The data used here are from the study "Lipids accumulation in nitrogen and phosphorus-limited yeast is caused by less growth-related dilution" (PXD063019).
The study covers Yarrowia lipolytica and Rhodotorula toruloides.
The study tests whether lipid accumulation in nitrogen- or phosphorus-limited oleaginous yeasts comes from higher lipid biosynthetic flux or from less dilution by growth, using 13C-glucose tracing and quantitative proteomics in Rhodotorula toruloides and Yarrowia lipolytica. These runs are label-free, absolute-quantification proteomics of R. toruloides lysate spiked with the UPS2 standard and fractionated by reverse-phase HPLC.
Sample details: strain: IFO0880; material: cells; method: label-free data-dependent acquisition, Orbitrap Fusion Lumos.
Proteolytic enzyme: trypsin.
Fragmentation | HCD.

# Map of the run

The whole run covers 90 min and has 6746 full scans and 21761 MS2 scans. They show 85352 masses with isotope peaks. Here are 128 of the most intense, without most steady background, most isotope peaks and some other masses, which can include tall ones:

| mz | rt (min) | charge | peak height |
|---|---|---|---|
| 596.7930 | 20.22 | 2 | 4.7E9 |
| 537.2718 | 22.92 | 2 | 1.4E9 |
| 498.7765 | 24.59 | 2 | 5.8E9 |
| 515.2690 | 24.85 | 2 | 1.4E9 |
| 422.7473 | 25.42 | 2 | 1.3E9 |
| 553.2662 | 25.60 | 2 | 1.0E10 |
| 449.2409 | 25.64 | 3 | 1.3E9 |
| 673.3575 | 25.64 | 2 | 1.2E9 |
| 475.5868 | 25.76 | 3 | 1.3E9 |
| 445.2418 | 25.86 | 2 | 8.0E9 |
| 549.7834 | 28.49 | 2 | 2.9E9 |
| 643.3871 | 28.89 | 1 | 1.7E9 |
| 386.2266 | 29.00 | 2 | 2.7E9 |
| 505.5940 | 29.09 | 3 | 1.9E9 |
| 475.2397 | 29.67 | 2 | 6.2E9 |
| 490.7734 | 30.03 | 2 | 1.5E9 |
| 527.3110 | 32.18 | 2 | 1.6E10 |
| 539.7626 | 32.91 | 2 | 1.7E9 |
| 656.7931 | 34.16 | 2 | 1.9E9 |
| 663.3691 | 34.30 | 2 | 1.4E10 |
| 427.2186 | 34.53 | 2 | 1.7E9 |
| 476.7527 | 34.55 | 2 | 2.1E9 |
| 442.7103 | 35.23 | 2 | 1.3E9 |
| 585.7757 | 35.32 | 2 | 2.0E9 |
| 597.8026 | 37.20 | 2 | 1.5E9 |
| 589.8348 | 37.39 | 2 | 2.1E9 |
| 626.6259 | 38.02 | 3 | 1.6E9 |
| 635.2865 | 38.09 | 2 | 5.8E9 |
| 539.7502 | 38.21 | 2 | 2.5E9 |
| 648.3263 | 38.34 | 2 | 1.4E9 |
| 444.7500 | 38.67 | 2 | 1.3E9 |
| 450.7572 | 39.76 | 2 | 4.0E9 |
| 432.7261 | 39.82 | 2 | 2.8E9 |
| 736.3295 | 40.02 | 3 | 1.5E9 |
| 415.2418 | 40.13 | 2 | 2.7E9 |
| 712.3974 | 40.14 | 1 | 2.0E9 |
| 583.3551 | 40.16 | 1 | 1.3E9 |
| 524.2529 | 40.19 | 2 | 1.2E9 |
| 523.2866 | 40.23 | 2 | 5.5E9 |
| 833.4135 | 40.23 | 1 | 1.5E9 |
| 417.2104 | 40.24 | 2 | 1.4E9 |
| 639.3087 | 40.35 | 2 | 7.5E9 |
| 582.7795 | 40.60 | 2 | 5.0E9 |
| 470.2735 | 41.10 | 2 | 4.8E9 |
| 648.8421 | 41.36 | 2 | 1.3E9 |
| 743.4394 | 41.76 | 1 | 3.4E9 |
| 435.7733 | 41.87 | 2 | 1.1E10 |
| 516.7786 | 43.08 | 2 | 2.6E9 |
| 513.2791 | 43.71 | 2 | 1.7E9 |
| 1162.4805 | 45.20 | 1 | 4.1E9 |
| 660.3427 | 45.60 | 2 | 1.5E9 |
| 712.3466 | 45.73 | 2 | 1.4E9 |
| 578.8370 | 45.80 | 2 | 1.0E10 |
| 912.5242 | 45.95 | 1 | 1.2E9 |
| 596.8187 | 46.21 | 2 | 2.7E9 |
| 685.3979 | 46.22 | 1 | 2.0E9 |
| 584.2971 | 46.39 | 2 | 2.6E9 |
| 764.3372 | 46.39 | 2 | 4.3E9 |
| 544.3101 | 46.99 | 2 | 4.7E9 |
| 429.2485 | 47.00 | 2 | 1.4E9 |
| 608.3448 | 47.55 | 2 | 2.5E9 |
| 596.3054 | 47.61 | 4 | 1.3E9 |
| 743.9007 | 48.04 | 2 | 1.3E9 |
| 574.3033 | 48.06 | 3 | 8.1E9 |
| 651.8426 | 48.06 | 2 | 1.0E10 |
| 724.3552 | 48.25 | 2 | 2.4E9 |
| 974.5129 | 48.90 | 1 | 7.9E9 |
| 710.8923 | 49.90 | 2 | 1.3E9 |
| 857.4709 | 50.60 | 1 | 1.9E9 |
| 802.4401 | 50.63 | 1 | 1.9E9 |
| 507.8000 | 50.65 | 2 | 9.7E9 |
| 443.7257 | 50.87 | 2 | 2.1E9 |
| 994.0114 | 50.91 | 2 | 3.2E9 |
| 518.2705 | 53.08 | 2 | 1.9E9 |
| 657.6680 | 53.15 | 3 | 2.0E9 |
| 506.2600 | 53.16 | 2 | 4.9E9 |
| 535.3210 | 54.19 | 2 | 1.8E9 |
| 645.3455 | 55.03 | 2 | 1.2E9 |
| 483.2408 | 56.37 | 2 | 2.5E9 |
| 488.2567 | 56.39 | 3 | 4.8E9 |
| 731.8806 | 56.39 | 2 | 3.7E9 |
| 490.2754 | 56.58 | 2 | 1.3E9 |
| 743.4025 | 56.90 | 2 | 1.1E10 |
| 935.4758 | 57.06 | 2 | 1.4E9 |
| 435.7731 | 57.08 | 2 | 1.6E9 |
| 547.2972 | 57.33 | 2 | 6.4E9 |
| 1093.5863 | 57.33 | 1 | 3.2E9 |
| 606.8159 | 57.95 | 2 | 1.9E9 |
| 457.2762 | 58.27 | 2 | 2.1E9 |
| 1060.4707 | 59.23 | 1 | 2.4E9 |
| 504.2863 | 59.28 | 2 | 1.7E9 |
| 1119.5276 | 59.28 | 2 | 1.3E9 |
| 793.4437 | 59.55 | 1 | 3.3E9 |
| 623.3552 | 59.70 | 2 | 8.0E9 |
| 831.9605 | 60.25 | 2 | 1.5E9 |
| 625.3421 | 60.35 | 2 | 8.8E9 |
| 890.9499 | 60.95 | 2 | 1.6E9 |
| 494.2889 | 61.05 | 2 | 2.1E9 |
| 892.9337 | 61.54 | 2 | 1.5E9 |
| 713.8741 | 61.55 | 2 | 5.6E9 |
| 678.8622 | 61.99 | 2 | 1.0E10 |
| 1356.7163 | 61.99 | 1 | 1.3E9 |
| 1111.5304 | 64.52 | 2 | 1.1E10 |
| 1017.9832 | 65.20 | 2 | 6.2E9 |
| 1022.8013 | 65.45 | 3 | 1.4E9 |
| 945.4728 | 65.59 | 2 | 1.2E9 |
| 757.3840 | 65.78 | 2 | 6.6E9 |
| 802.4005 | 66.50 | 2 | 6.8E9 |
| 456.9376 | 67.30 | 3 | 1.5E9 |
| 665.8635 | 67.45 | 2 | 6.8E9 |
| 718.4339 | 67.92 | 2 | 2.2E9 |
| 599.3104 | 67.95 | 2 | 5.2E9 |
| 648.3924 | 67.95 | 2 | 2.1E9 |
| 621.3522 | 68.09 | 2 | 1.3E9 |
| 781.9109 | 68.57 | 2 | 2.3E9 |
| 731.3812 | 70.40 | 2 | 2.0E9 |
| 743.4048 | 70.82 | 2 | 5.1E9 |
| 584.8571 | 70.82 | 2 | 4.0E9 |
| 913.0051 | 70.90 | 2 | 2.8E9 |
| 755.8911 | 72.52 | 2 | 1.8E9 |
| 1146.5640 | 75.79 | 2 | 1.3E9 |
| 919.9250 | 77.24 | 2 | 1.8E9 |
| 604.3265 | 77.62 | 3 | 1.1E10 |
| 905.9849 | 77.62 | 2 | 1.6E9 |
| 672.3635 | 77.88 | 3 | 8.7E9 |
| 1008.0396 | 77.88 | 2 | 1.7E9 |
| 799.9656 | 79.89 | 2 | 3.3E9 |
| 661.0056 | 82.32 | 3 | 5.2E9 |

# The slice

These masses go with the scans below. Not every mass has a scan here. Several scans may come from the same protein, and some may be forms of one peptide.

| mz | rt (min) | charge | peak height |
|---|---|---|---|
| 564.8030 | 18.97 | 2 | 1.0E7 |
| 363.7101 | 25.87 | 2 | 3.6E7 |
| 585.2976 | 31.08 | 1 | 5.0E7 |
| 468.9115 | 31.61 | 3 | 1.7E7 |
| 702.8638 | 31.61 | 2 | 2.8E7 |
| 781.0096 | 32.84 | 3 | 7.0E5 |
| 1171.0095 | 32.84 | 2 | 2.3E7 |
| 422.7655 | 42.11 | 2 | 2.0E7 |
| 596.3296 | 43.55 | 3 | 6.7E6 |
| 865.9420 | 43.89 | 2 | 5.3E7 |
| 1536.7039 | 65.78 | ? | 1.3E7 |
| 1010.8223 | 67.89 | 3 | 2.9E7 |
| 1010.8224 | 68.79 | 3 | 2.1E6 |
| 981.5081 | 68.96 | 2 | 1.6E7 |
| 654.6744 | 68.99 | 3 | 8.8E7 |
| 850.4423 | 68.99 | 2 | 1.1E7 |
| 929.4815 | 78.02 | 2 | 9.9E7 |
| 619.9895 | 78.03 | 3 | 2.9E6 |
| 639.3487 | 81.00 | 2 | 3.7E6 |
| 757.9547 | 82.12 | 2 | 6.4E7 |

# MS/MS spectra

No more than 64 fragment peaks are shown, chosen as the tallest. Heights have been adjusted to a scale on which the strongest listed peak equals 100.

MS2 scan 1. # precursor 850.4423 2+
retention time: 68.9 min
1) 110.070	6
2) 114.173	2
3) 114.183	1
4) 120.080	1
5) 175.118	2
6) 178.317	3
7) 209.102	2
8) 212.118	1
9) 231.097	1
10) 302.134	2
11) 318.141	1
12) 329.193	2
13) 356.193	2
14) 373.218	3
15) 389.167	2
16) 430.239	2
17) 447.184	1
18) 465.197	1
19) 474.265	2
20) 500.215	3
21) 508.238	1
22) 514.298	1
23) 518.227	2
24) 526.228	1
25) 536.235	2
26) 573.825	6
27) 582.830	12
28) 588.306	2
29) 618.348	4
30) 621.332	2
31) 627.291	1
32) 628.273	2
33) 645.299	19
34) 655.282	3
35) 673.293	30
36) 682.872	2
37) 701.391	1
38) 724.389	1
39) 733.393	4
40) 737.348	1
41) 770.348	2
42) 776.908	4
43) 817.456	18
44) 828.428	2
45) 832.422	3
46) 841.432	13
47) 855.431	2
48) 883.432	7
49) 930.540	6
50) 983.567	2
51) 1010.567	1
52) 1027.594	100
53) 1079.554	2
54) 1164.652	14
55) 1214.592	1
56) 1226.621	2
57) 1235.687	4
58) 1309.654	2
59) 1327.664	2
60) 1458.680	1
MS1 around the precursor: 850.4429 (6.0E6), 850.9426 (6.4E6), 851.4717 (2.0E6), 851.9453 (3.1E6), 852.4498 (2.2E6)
Assignments: immonium H at 110.070, immonium F at 120.080, y1 at 175.118, int(AH) at 209.102, int(TE) at 231.097, int(TEA) at 302.134, b3-H2O at 318.141, y3-NH3 at 356.193, y3 at 373.218, int(STEA) at 389.167, b4-H2O at 447.184, b4 at 465.197, y4 at 474.265, a5 at 508.238, y9^2+ at 514.298, b5-H2O at 518.227, b5 at 536.235, y10-H2O^2+ at 573.825, y10^2+ at 582.830, y11^2+ at 618.348, y5 at 621.332, a6 at 645.299, b6-H2O at 655.282, b6 at 673.293, y12^2+ at 682.872, y13-H2O^2+ at 724.389, y13^2+ at 733.393, b7 at 770.348, y14^2+ at 776.908, y7 at 817.456, parent-H2O^2+ at 841.432, a8 at 855.431, b8 at 883.432, y8 at 930.540, y9-NH3 at 1010.567, y9 at 1027.594, b10 at 1079.554, y10 at 1164.652, b11 at 1226.621, y11 at 1235.687, b12-H2O at 1309.654, b12 at 1327.664
Interpretation: FSTEAHPLPVFTPTR
Confidence: 99%

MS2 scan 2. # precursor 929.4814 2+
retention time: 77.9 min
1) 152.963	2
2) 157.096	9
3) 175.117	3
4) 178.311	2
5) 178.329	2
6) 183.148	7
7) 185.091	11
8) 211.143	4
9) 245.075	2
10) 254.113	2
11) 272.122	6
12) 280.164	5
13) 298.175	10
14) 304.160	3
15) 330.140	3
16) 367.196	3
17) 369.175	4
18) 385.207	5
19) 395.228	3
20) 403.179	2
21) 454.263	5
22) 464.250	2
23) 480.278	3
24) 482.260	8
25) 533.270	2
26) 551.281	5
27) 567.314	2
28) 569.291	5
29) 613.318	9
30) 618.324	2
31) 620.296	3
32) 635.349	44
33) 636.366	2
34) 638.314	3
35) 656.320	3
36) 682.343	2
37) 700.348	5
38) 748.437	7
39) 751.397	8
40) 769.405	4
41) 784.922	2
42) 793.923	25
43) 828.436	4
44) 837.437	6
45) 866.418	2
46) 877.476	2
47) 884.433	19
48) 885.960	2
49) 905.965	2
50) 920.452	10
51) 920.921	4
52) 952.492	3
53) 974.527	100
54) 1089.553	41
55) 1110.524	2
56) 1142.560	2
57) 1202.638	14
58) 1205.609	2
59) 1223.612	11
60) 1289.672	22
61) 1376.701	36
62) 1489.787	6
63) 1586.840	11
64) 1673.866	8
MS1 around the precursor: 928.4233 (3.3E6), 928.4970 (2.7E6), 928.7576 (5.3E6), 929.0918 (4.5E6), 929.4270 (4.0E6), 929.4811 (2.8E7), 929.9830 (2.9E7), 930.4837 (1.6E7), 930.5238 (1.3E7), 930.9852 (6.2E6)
Assignments: a2 at 157.096, y1 at 175.117, int(PI-CO) at 183.148, b2 at 185.091, int(PI) at 211.143, b3-H2O at 254.113, b3 at 272.122, int(SPI-H2O) at 280.164, int(SPI) at 298.175, b4 at 369.175, int(SPIS) at 385.207, int(PSPI) at 395.228, int(SSID) at 403.179, a5 at 454.263, b5-H2O at 464.250, b5 at 482.260, b6-H2O at 551.281, b6 at 569.291, int(PISSID) at 613.318, y5-NH3 at 618.324, y5 at 635.349, b7-H2O at 638.314, b7 at 656.320, y6 at 748.437, b8-H2O at 751.397, b8 at 769.405, y14-H2O^2+ at 784.922, y14^2+ at 793.923, y15-H2O^2+ at 828.436, y15^2+ at 837.437, b9-H2O at 866.418, y7 at 877.476, b9 at 884.433, y16^2+ at 885.960, y8 at 974.527, y9 at 1089.553, b11 at 1110.524, y10 at 1202.638, b12-H2O at 1205.609, b12 at 1223.612, y11 at 1289.672, y12 at 1376.701, y13 at 1489.787, y14 at 1586.840, y15 at 1673.866
Interpretation: SPSPISSIDPEIPSYLR
Confidence: 99%

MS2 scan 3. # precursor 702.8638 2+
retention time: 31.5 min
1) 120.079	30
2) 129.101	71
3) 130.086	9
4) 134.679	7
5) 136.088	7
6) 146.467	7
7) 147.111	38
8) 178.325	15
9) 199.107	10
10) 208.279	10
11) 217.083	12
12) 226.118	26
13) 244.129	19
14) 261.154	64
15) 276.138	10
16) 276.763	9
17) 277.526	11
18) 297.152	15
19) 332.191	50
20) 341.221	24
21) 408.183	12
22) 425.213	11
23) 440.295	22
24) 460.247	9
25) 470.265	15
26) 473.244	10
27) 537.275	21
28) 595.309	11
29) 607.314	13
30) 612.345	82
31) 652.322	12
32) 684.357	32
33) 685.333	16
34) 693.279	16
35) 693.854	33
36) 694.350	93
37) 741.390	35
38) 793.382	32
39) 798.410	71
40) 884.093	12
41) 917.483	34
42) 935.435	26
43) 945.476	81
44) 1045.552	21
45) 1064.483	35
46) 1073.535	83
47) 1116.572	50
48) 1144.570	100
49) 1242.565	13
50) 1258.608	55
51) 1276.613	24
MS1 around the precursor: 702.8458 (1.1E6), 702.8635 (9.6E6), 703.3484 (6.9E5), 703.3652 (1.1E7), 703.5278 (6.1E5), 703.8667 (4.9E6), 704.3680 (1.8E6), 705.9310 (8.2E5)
Assignments: immonium F at 120.079, y1-H2O at 129.101, y1-NH3 at 130.086, y1 at 147.111, y2-NH3 at 244.129, y2 at 261.154, y3 at 332.191, b4 at 440.295, y4 at 460.247, b9^2+ at 473.244, b10^2+ at 537.275, b6-NH3 at 595.309, y5 at 607.314, b6 at 612.345, parent-H2O^2+ at 693.854, parent-NH3^2+ at 694.350, b7 at 741.390, y7 at 793.382, b8 at 798.410, a9 at 917.483, b9 at 945.476, y10 at 1064.483, b10 at 1073.535, a11 at 1116.572, b11 at 1144.570, b12 at 1258.608
Interpretation: RAIVGDEGFQANK
Confidence: 99%

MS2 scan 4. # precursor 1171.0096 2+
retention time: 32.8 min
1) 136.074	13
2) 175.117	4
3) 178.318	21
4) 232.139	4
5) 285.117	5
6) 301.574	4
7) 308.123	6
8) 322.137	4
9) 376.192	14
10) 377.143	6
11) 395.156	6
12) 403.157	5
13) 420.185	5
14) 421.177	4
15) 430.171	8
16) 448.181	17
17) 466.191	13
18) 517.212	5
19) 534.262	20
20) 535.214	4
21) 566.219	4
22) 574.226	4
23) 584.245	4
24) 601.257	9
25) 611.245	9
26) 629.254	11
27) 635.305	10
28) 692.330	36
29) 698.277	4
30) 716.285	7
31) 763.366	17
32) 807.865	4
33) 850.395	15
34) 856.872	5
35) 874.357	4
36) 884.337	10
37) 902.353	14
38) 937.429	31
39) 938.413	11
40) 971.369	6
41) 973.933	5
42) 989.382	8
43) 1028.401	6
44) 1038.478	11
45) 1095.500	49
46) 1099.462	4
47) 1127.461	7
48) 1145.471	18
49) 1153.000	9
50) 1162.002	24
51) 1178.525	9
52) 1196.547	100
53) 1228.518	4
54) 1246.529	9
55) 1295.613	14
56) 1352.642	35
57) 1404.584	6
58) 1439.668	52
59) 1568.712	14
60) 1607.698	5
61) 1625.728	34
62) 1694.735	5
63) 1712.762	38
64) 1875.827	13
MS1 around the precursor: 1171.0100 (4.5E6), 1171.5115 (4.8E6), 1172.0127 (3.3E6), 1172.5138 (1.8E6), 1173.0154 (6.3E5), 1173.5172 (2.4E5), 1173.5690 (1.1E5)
Assignments: immonium Y at 136.074, y1 at 175.117, y2 at 232.139, b3 at 308.123, int(YSA) at 322.137, y4 at 376.192, b4-H2O at 377.143, b4 at 395.156, b5-H2O at 448.181, b5 at 466.191, y6 at 534.262, a6 at 601.257, b6-H2O at 611.245, b6 at 629.254, y7 at 635.305, y8 at 692.330, b7-H2O at 698.277, b7 at 716.285, y9 at 763.366, y10 at 850.395, a9 at 874.357, b9-H2O at 884.337, b9 at 902.353, y11 at 937.429, y21^2+ at 938.413, b10-H2O at 971.369, y22^2+ at 973.933, b10 at 989.382, y12 at 1038.478, y13 at 1095.500, b12-H2O at 1127.461, b12 at 1145.471, parent-H2O^2+ at 1162.002, y14-H2O at 1178.525, y14 at 1196.547, b13-H2O at 1228.518, y15 at 1295.613, y16 at 1352.642, b15 at 1404.584, y17 at 1439.668, y18 at 1568.712, y19 at 1625.728, y20 at 1712.762, y21 at 1875.827
Interpretation: SGYSAYSGESGVTGTSSAGTGTGSGR
Confidence: 99%

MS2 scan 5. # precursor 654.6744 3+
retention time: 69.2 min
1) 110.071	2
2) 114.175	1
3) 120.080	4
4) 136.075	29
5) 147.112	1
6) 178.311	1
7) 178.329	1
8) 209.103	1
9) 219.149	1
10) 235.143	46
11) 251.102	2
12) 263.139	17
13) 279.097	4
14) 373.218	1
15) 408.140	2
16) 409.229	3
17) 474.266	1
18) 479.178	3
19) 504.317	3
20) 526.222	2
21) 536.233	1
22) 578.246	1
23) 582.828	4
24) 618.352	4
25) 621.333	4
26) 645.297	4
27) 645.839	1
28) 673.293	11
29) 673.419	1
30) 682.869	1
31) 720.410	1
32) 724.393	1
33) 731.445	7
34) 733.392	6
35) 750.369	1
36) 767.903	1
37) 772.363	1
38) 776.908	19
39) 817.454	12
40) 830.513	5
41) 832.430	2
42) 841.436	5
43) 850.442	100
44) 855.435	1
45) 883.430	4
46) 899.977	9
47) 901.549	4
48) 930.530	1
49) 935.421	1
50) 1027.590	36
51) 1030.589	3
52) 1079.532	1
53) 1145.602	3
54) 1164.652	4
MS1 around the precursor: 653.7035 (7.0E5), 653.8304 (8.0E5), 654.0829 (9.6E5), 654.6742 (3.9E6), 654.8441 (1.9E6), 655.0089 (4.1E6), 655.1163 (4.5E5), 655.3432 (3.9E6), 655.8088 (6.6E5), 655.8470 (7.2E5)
Relative to scan 1, the neutral mass is about 262.13 Da heavier. The two peak together, so the shorter may have broken off the longer in the ion source. The peaks in common include scan 1's y8, y9, y10, y10^2+, y11^2+, y12^2+, y13^2+ and y14^2+. Shifted by that mass: that scan's b6 to 935.421 (b8 here).
Assignments: immonium H at 110.071, immonium F at 120.080, immonium Y at 136.075, int(AH) at 209.103, a2 at 235.143, b2 at 263.139, y3 at 373.218, y7^2+ at 409.229, y4 at 474.266, y10^2+ at 582.828, y11^2+ at 618.352, y5 at 621.333, y12^2+ at 682.869, y13-H2O^2+ at 724.393, y13^2+ at 733.392, y14-H2O^2+ at 767.903, y14^2+ at 776.908, y7 at 817.454, y15-H2O^2+ at 841.436, y15^2+ at 850.442, y16^2+ at 899.977, y8 at 930.530, b8 at 935.421, y9 at 1027.590, y10 at 1164.652
Interpretation: YVFSTEAHPLPVFTPTR
Confidence: 99%

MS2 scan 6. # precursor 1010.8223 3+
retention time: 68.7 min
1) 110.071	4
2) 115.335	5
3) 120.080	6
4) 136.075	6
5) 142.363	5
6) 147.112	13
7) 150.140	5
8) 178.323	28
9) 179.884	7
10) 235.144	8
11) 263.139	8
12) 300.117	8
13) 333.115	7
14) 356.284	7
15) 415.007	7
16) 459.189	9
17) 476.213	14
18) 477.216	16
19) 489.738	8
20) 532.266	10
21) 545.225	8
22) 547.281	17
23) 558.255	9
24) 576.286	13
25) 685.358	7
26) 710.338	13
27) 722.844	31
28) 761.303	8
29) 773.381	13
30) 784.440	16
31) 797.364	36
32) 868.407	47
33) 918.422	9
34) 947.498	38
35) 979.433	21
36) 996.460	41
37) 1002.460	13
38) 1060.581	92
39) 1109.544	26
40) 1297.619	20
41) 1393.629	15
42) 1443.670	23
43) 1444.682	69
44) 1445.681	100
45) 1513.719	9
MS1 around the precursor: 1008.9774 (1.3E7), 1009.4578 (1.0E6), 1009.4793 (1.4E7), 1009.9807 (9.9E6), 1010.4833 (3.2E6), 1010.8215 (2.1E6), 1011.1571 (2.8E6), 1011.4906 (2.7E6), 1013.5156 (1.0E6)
Assignments: immonium H at 110.071, immonium Y at 136.075, y1 at 147.112, a2 at 235.144, b2 at 263.139, int(PDS) at 300.117, y9-H2O^2+ at 489.738, y5 at 547.281, b6 at 685.358, y6 at 710.338, b7 at 784.440, y7 at 797.364, y8 at 868.407, b8 at 947.498, y9-NH3 at 979.433, y9 at 996.460, b9 at 1060.581, y10 at 1109.544, y12 at 1297.619, y14 at 1513.719
Interpretation: VYVVSHVYLPDSSASESTIQASYDDAVK
Confidence: 99%

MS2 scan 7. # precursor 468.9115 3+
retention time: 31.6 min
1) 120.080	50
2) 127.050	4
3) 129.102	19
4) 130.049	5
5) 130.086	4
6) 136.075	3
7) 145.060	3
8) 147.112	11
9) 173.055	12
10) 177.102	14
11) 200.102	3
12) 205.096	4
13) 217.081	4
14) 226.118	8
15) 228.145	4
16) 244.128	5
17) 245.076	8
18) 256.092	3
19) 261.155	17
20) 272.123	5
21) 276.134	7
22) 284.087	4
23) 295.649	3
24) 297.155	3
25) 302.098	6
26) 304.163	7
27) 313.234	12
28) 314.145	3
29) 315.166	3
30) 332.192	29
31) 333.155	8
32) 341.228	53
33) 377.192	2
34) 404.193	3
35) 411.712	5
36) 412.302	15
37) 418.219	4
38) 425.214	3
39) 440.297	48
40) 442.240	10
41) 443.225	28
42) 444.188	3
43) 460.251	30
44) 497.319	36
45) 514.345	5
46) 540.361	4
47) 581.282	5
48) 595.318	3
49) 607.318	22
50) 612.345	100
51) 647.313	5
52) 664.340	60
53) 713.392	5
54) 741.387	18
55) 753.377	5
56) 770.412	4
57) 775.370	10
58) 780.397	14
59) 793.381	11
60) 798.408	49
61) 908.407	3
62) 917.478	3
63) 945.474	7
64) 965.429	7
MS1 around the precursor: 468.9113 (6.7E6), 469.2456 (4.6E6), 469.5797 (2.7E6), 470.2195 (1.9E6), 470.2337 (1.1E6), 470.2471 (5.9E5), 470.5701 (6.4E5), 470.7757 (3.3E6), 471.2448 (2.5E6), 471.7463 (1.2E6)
Same neutral mass as scan 3, at another charge and at about the same time. Recurring here: that scan's b8, b9, y1, y2, y3, y4, y5 and y7.
Assignments: immonium F at 120.080, y1-H2O at 129.102, y1-NH3 at 130.086, int(GD-CO) at 145.060, y1 at 147.112, int(GD) at 173.055, int(GF-CO) at 177.102, int(QA) at 200.102, int(GF) at 205.096, int(DE-CO) at 217.081, b2 at 228.145, y2-NH3 at 244.128, int(DE) at 245.076, y2 at 261.155, int(VGD) at 272.123, int(FQ) at 276.134, int(GDE-H2O) at 284.087, y5-NH3^2+ at 295.649, int(GDE) at 302.098, y5^2+ at 304.163, a3 at 313.234, int(QAN) at 314.145, y3-NH3 at 315.166, y3 at 332.192, int(GFQ) at 333.155, b3 at 341.228, int(GFQA) at 404.193, a4 at 412.302, b4 at 440.297, y4-H2O at 442.240, y4-NH3 at 443.225, y4 at 460.251, b5 at 497.319, b6-NH3 at 595.318, y5 at 607.318, b6 at 612.345, y6-NH3 at 647.313, y6 at 664.340, a7 at 713.392, b7 at 741.387, a8 at 770.412, y7-H2O at 775.370, b8-H2O at 780.397, y7 at 793.381, b8 at 798.408, y8 at 908.407, a9 at 917.478, b9 at 945.474, y9 at 965.429
Interpretation: RAIVGDEGFQANK
Confidence: 99%

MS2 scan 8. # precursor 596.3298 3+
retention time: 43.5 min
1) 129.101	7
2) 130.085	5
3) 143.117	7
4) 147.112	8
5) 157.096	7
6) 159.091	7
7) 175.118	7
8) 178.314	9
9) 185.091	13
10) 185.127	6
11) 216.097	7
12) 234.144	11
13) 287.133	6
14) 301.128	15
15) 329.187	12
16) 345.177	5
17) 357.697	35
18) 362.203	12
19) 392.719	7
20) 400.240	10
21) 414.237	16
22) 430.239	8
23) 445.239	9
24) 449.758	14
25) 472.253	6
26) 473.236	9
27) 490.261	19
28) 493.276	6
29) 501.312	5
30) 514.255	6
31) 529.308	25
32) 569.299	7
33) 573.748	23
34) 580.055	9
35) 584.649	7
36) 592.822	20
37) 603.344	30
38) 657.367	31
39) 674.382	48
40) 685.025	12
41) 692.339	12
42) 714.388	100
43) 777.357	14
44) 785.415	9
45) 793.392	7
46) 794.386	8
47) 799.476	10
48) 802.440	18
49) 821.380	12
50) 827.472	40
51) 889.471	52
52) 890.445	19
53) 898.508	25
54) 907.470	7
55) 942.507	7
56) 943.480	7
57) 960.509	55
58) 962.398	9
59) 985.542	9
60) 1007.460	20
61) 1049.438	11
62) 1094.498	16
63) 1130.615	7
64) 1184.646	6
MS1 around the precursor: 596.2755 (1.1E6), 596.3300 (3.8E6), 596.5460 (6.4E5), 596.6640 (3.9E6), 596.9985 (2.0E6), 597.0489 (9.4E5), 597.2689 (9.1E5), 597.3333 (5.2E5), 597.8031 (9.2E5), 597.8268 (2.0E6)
Assignments: y1-H2O at 129.101, y1-NH3 at 130.085, y1 at 147.112, int(IA) at 185.127, int(SQ) at 216.097, y2 at 234.144, int(ASQ) at 287.133, y3-NH3 at 345.177, b7^2+ at 357.697, y3 at 362.203, y7-H2O^2+ at 392.719, b8^2+ at 414.237, b4 at 430.239, y8^2+ at 445.239, b9^2+ at 449.758, y4-H2O at 472.253, y4-NH3 at 473.236, y4 at 490.261, b10^2+ at 493.276, a5 at 501.312, b5 at 529.308, b12^2+ at 592.822, y5 at 603.344, b6 at 657.367, y6 at 674.382, b7 at 714.388, y7-NH3 at 785.415, a8 at 799.476, y7 at 802.440, b8 at 827.472, y8 at 889.471, b9 at 898.508, y9-H2O at 942.507, y9-NH3 at 943.480, y9 at 960.509, b10 at 985.542, y11 at 1130.615, b12 at 1184.646
Interpretation: RATTVQGIASQAIQQSK
Confidence: 99%

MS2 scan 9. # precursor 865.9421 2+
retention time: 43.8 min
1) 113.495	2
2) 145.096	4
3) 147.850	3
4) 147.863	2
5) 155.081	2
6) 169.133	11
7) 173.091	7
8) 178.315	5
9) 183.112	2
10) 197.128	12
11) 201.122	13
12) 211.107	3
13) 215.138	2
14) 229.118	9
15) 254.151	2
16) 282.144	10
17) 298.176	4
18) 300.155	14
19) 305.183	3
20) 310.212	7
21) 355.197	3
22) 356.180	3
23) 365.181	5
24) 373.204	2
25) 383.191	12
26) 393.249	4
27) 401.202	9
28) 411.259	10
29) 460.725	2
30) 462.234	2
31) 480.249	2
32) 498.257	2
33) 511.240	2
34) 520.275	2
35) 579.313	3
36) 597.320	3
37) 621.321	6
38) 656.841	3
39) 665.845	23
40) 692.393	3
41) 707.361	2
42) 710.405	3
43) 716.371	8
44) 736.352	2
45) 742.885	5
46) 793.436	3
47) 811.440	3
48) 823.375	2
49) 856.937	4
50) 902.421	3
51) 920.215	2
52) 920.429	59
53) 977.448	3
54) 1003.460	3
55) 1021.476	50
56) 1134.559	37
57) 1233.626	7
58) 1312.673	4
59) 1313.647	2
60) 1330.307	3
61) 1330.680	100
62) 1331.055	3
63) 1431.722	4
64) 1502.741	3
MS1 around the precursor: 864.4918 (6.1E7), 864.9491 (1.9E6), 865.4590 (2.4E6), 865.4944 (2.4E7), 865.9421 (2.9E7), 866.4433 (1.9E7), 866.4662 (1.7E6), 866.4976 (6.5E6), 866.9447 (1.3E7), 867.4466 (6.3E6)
Assignments: int(AT-CO) at 145.096, int(AT-H2O) at 155.081, int(PV-CO) at 169.133, int(AT) at 173.091, int(PV) at 197.128, a2 at 201.122, b2-H2O at 211.107, int(IT) at 215.138, b2 at 229.118, b3-H2O at 282.144, int(TPV) at 298.176, b3 at 300.155, y3 at 305.183, int(PVI) at 310.212, a4 at 373.204, b4-H2O at 383.191, b4 at 401.202, int(TPVI) at 411.259, y9^2+ at 460.725, b5-H2O at 480.249, b5 at 498.257, y10^2+ at 511.240, y5 at 520.275, b6-H2O at 579.313, b6 at 597.320, y6 at 621.321, y13-H2O^2+ at 656.841, y13^2+ at 665.845, b7-H2O at 692.393, y14-H2O^2+ at 707.361, b7 at 710.405, y14^2+ at 716.371, y7 at 736.352, y15-H2O^2+ at 742.885, b8-H2O at 793.436, b8 at 811.440, y8 at 823.375, parent-H2O^2+ at 856.937, y9-H2O at 902.421, y9 at 920.429, y10-H2O at 1003.460, y10 at 1021.476, y11 at 1134.559, y12 at 1233.626, y13-H2O at 1312.673, y13-NH3 at 1313.647, y13 at 1330.680, y14 at 1431.722, y15 at 1502.741
Interpretation: EVATPVITPSDTSQASK
Confidence: 99%

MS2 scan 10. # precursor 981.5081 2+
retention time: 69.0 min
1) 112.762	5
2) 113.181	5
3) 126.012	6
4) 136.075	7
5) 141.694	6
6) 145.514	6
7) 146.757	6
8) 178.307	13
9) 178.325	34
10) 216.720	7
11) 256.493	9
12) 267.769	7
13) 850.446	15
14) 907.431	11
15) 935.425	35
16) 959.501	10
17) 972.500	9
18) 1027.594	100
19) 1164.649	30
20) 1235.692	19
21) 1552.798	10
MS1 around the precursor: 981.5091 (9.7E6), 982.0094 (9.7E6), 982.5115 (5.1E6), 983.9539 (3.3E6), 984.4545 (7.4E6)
The same neutral mass as scan 5, at another charge and at about the same time. The peaks in common include that scan's b8, y9, y10 and y15^2+.
Assignments: immonium Y at 136.075, y15^2+ at 850.446, a8 at 907.431, b8 at 935.425, parent-H2O^2+ at 972.500, y9 at 1027.594, y10 at 1164.649, y11 at 1235.692, y14 at 1552.798
Interpretation: YVFSTEAHPLPVFTPTR
Confidence: 90%

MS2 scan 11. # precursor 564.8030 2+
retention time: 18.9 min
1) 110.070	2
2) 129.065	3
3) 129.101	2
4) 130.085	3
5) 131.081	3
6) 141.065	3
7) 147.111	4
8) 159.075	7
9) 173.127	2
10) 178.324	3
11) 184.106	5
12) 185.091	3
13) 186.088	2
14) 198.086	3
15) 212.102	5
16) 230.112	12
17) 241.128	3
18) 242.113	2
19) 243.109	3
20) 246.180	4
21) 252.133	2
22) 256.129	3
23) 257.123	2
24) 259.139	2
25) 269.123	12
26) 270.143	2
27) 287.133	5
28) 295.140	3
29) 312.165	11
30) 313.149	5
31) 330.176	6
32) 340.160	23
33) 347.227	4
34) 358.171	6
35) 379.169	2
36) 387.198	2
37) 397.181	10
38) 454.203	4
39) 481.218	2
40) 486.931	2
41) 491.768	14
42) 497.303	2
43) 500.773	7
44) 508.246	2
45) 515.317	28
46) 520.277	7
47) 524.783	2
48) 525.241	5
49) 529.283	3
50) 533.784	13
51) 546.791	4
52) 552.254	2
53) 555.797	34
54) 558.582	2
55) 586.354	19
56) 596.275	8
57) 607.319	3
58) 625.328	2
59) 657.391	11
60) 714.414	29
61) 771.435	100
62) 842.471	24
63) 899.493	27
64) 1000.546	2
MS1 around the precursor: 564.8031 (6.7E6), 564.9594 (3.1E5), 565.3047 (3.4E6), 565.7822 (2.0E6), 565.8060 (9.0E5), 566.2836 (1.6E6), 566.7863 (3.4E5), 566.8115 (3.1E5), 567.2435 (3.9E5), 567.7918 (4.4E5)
Assignments: b2 at 129.065, y1-H2O at 129.101, y1-NH3 at 130.085, int(GT-CO) at 131.081, int(GT-H2O) at 141.065, y1 at 147.111, int(GT) at 159.075, int(GAG) at 186.088, b3-H2O at 212.102, b3 at 230.112, int(GAGG) at 243.109, y2 at 246.180, int(PAT-H2O) at 252.133, int(AGGA) at 257.123, a4 at 259.139, b4-H2O at 269.123, int(PAT) at 270.143, b4 at 287.133, a5 at 330.176, b5-H2O at 340.160, y3 at 347.227, b5 at 358.171, b6-H2O at 397.181, b7-H2O at 454.203, y12-H2O^2+ at 491.768, y5-H2O at 497.303, y12^2+ at 500.773, y5 at 515.317, y13-H2O^2+ at 520.277, b8-H2O at 525.241, y13^2+ at 529.283, parent-H2O^2+ at 555.797, y6 at 586.354, b9-H2O at 596.275, y7 at 657.391, y8 at 714.414, y9 at 771.435, y10 at 842.471, y11 at 899.493, y12 at 1000.546
Interpretation: AGTGAGGAAPATVK
Confidence: 99%

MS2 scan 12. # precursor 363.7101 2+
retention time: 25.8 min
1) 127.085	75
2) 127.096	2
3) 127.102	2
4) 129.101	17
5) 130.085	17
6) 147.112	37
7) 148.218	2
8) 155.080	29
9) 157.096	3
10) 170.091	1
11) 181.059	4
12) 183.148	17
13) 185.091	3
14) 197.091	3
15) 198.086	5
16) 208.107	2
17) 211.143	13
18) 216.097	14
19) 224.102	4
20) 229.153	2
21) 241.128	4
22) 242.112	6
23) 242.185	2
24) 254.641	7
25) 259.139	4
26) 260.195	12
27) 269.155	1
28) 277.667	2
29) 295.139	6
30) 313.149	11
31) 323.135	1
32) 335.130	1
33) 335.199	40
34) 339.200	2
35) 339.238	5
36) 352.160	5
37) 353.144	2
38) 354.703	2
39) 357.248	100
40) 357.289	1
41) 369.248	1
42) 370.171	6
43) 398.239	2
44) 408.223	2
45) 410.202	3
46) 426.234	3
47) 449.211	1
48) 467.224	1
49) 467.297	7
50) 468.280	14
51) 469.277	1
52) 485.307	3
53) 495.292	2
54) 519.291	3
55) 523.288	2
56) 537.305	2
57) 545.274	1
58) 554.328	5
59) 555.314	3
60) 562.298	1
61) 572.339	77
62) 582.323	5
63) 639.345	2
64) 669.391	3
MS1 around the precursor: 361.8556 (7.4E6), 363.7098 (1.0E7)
Assignments: a2 at 127.085, y1-H2O at 129.101, y1-NH3 at 130.085, y1 at 147.112, b2 at 155.080, int(SP-CO) at 157.096, int(PL-CO) at 183.148, int(SP) at 185.091, int(GAS-H2O) at 198.086, int(PL) at 211.143, int(GAS) at 216.097, y2-H2O at 242.185, y2 at 260.195, y6-H2O^2+ at 277.667, int(PGAS) at 313.149, y7^2+ at 335.199, y3-H2O at 339.238, b5-H2O at 352.160, parent-H2O^2+ at 354.703, y3 at 357.248, b5 at 370.171, int(PGASP) at 410.202, b6-H2O at 449.211, b6 at 467.224, int(PGASPL) at 523.288, y6-H2O at 554.328, y6-NH3 at 555.314, b7-H2O at 562.298, y6 at 572.339, y7 at 669.391
Interpretation: GPGASPLK
Confidence: 75%

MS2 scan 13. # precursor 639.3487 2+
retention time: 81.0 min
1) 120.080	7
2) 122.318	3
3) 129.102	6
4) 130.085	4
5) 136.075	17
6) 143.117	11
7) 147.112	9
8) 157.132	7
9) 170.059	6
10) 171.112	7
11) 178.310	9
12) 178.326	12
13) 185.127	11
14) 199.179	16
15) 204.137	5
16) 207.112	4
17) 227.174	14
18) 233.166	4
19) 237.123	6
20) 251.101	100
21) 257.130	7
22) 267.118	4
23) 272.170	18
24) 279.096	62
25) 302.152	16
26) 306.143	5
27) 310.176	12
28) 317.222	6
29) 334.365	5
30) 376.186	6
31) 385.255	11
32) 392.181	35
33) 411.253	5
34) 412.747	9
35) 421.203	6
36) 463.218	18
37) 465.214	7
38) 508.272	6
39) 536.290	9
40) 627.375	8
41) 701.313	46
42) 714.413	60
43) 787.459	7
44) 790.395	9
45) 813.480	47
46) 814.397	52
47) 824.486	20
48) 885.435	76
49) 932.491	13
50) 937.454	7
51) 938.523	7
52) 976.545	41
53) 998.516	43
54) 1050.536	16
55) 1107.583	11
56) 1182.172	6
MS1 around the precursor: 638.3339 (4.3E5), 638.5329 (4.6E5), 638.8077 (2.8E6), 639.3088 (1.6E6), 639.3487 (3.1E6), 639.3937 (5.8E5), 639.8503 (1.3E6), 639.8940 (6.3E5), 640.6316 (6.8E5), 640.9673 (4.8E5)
Assignments: immonium Y at 136.075, a2 at 143.117, b2 at 171.112, y2 at 272.170, b3 at 302.152, y3 at 385.255, b4 at 465.214, y5 at 627.375, y6 at 714.413, y7 at 813.480, y8 at 976.545, y9 at 1107.583
Interpretation: GLMYVSELLPR
Confidence: 99%
Likely co-fragmented peptide: DYLAIFDEYK, charge 2, m/z 638.81; its peaks: y1 at 147.112, b2 at 279.096, y2 at 310.176, b3 at 392.181, b4 at 463.218, y5 at 701.313, y6 at 814.397, y7 at 885.435, y8 at 998.516

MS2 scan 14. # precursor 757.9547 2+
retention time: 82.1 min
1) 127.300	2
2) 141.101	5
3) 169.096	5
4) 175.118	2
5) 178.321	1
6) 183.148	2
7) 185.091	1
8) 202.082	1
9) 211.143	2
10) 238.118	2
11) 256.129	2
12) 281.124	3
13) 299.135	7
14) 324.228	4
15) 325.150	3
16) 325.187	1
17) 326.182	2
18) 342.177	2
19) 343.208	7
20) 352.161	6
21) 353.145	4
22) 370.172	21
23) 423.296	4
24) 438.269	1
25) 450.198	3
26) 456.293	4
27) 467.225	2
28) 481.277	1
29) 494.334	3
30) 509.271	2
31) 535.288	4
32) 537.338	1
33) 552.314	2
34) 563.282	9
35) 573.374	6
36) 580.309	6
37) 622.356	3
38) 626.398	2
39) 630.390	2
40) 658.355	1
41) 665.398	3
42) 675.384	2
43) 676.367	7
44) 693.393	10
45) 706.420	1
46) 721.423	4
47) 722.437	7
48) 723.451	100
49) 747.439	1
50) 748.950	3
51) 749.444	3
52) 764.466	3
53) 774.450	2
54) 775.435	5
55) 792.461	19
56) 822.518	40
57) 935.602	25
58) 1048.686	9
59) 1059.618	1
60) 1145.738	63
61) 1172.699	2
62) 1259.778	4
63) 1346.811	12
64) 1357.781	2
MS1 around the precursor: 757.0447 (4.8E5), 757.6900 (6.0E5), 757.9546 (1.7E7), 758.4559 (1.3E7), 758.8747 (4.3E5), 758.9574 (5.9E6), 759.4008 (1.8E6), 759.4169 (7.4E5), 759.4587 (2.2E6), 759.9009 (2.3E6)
Assignments: a2 at 141.101, b2 at 169.096, y1 at 175.118, int(PL-CO) at 183.148, int(PS) at 185.091, int(SN) at 202.082, int(PL) at 211.143, b3-H2O at 238.118, b3 at 256.129, int(PSN-H2O) at 281.124, int(PSN) at 299.135, int(PLL) at 324.228, int(NPL) at 325.187, y3-NH3 at 326.182, a4 at 342.177, y3 at 343.208, b4-H2O at 352.161, b4-NH3 at 353.145, b4 at 370.172, int(PLLV) at 423.296, int(NPLL) at 438.269, b5-NH3 at 450.198, y4 at 456.293, b5 at 467.225, int(PSNPL) at 509.271, a6 at 552.314, b6-NH3 at 563.282, y11^2+ at 573.374, b6 at 580.309, int(PSNPLL) at 622.356, y6 at 626.398, y12^2+ at 630.390, y13-NH3^2+ at 665.398, b7-H2O at 675.384, b7-NH3 at 676.367, b7 at 693.393, y7-NH3 at 706.420, y14^2+ at 722.437, y7 at 723.451, parent-H2O^2+ at 748.950, parent-NH3^2+ at 749.444, a8 at 764.466, b8-H2O at 774.450, b8-NH3 at 775.435, b8 at 792.461, y8 at 822.518, y9 at 935.602, y10 at 1048.686, b11 at 1059.618, y11 at 1145.738, b12 at 1172.699, y12 at 1259.778, y13 at 1346.811
Interpretation: APSNPLLVPGLLPAR
Confidence: 99%

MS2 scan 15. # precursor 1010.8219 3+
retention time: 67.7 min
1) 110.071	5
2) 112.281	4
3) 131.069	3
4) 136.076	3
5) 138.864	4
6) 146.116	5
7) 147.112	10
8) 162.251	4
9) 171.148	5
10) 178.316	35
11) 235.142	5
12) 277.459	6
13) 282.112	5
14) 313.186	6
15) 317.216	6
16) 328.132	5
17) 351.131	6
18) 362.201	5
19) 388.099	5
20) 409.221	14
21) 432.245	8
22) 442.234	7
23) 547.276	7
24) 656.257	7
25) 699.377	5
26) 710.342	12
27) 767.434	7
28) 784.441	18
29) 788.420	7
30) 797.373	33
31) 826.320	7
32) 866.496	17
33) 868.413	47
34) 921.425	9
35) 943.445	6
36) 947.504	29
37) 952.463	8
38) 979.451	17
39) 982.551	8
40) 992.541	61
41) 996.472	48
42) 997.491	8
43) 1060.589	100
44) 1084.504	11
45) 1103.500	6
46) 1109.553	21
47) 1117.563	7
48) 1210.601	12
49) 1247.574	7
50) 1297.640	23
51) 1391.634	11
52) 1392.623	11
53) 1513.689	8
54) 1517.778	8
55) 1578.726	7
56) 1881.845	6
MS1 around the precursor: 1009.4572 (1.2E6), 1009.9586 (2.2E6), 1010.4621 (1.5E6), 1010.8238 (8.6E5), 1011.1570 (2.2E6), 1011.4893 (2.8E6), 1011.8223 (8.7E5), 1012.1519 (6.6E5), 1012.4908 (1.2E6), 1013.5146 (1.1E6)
The same precursor as scan 6. The peaks in common include scan 6's y5, y6, y7, y8, y9, y10, y12 and y14.
Assignments: immonium H at 110.071, immonium Y at 136.076, y1 at 147.112, a2 at 235.142, y3 at 317.216, y4 at 432.245, y5 at 547.276, y6 at 710.342, b7 at 784.441, y7 at 797.373, y8 at 868.413, b8 at 947.504, b18-H2O^2+ at 952.463, y9-NH3 at 979.451, y9 at 996.472, b9 at 1060.589, y10 at 1109.553, b21^2+ at 1117.563, y11 at 1210.601, y12 at 1297.640, y14 at 1513.689, b14 at 1517.778
Interpretation: VYVVSHVYLPDSSASESTIQASYDDAVK
Confidence: 99%

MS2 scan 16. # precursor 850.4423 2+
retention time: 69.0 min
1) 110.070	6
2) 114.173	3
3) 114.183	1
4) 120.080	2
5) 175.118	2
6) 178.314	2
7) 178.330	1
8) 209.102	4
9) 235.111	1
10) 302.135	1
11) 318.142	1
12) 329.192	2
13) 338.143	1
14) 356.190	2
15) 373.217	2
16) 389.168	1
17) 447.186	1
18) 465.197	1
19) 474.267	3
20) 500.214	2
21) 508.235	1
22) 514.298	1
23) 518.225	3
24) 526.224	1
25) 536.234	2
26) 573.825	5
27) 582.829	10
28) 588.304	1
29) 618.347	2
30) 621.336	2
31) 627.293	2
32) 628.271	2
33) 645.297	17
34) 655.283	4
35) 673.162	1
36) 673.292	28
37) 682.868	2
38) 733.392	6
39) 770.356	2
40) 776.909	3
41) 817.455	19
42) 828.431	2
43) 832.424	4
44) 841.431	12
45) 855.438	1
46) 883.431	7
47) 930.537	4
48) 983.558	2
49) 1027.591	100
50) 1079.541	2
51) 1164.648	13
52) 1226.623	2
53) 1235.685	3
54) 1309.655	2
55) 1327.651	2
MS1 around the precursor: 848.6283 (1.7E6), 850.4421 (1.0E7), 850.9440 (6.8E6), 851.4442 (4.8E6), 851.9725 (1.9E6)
Same precursor as scan 1 and at about the same time. The peaks in common include that scan's y9^2+, y10, y10^2+, y11, y11^2+, y12^2+, y13^2+ and y14^2+.
Assignments: immonium H at 110.070, immonium F at 120.080, y1 at 175.118, int(AH) at 209.102, int(TEA) at 302.135, b3-H2O at 318.142, int(EAH) at 338.143, y3-NH3 at 356.190, y3 at 373.217, int(STEA) at 389.168, b4-H2O at 447.186, b4 at 465.197, y4 at 474.267, a5 at 508.235, y9^2+ at 514.298, b5-H2O at 518.225, b5 at 536.234, y10-H2O^2+ at 573.825, y10^2+ at 582.829, y11^2+ at 618.347, y5 at 621.336, a6 at 645.297, b6-H2O at 655.283, b6 at 673.292, y12^2+ at 682.868, y13^2+ at 733.392, y14^2+ at 776.909, y7 at 817.455, parent-H2O^2+ at 841.431, a8 at 855.438, b8 at 883.431, y8 at 930.537, y9 at 1027.591, b10 at 1079.541, y10 at 1164.648, b11 at 1226.623, y11 at 1235.685, b12-H2O at 1309.655
Interpretation: FSTEAHPLPVFTPTR
Confidence: 99%

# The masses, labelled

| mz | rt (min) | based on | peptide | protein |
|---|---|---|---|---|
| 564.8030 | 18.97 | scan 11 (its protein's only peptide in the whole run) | AGTGAGGAAPATVK | Uncharacterized protein (A0A2T0AAA3) (rests on one peptide) |
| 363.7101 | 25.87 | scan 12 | GPGASPLK (uncertain) | BY PROTMAP: gi|342321517|gb|EGU13450.1| Proteophosphoglycan ppg4 [Rhodotorula glutinis ATCC 204091] (A0A0K3CI22), if the peptide is right |
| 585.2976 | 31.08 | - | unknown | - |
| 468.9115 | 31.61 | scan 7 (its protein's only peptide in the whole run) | RAIVGDEGFQANK | Ribonuclease H (A0A2T0A7G3) (rests on one peptide) |
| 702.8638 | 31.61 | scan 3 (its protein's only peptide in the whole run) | RAIVGDEGFQANK | Ribonuclease H (A0A2T0A7G3) (rests on one peptide) |
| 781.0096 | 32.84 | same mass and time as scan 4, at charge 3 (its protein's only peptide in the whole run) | SGYSAYSGESGVTGTSSAGTGTGSGR | Uncharacterized protein (A0A0K3CL02) (rests on one peptide) |
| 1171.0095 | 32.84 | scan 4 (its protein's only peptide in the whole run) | SGYSAYSGESGVTGTSSAGTGTGSGR | Uncharacterized protein (A0A0K3CL02) (rests on one peptide) |
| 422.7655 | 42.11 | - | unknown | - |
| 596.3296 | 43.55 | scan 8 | RATTVQGIASQAIQQSK | BY PROTMAP: gi|342321517|gb|EGU13450.1| Proteophosphoglycan ppg4 [Rhodotorula glutinis ATCC 204091] (A0A0K3CI22) |
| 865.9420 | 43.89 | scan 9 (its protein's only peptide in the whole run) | EVATPVITPSDTSQASK | Phosphoglycerate mutase (A0A2T0AG61) (rests on one peptide) |
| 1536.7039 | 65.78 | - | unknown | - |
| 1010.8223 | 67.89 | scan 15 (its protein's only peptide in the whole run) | VYVVSHVYLPDSSASESTIQASYDDAVK | ADC synthase (A0A0K3CFQ4) (rests on one peptide) |
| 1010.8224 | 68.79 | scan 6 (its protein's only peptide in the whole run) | VYVVSHVYLPDSSASESTIQASYDDAVK | ADC synthase (A0A0K3CFQ4) (rests on one peptide) |
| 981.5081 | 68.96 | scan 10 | YVFSTEAHPLPVFTPTR | alpha-1,2-Mannosidase (A0A2T0AIP5) |
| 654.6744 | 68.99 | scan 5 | YVFSTEAHPLPVFTPTR | alpha-1,2-Mannosidase (A0A2T0AIP5) |
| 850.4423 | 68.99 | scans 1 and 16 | FSTEAHPLPVFTPTR | alpha-1,2-Mannosidase (A0A2T0AIP5) |
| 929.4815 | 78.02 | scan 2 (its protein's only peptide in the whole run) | SPSPISSIDPEIPSYLR | Salivary gland secretion 1 (A0A2S9ZXW8) (rests on one peptide) |
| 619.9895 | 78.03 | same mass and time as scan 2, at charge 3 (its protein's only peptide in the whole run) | SPSPISSIDPEIPSYLR | Salivary gland secretion 1 (A0A2S9ZXW8) (rests on one peptide) |
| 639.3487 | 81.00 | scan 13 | GLMYVSELLPR | alpha-1,2-Mannosidase (A0A2T0AIP5) |
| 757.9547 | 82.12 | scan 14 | APSNPLLVPGLLPAR | BY PROTMAP: gi|472581683|gb|EMS19406.1| caffeoyl-CoA O-methyltransferase [Rhodosporidium toruloides NP11] gi|647398354|emb|CDR42192.1| RHTO0S06e10792g1_1 [Rhodosporidium toruloides] (A0A0K3CCN9) |

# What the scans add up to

- Scans 1, 5, 10, 13 and 16: 3 peptides of alpha-1,2-Mannosidase (AAT19DRAFT_8932, A0A2T0AIP5). These scans cover residues 347-357 and 558-574 of its 576 residues.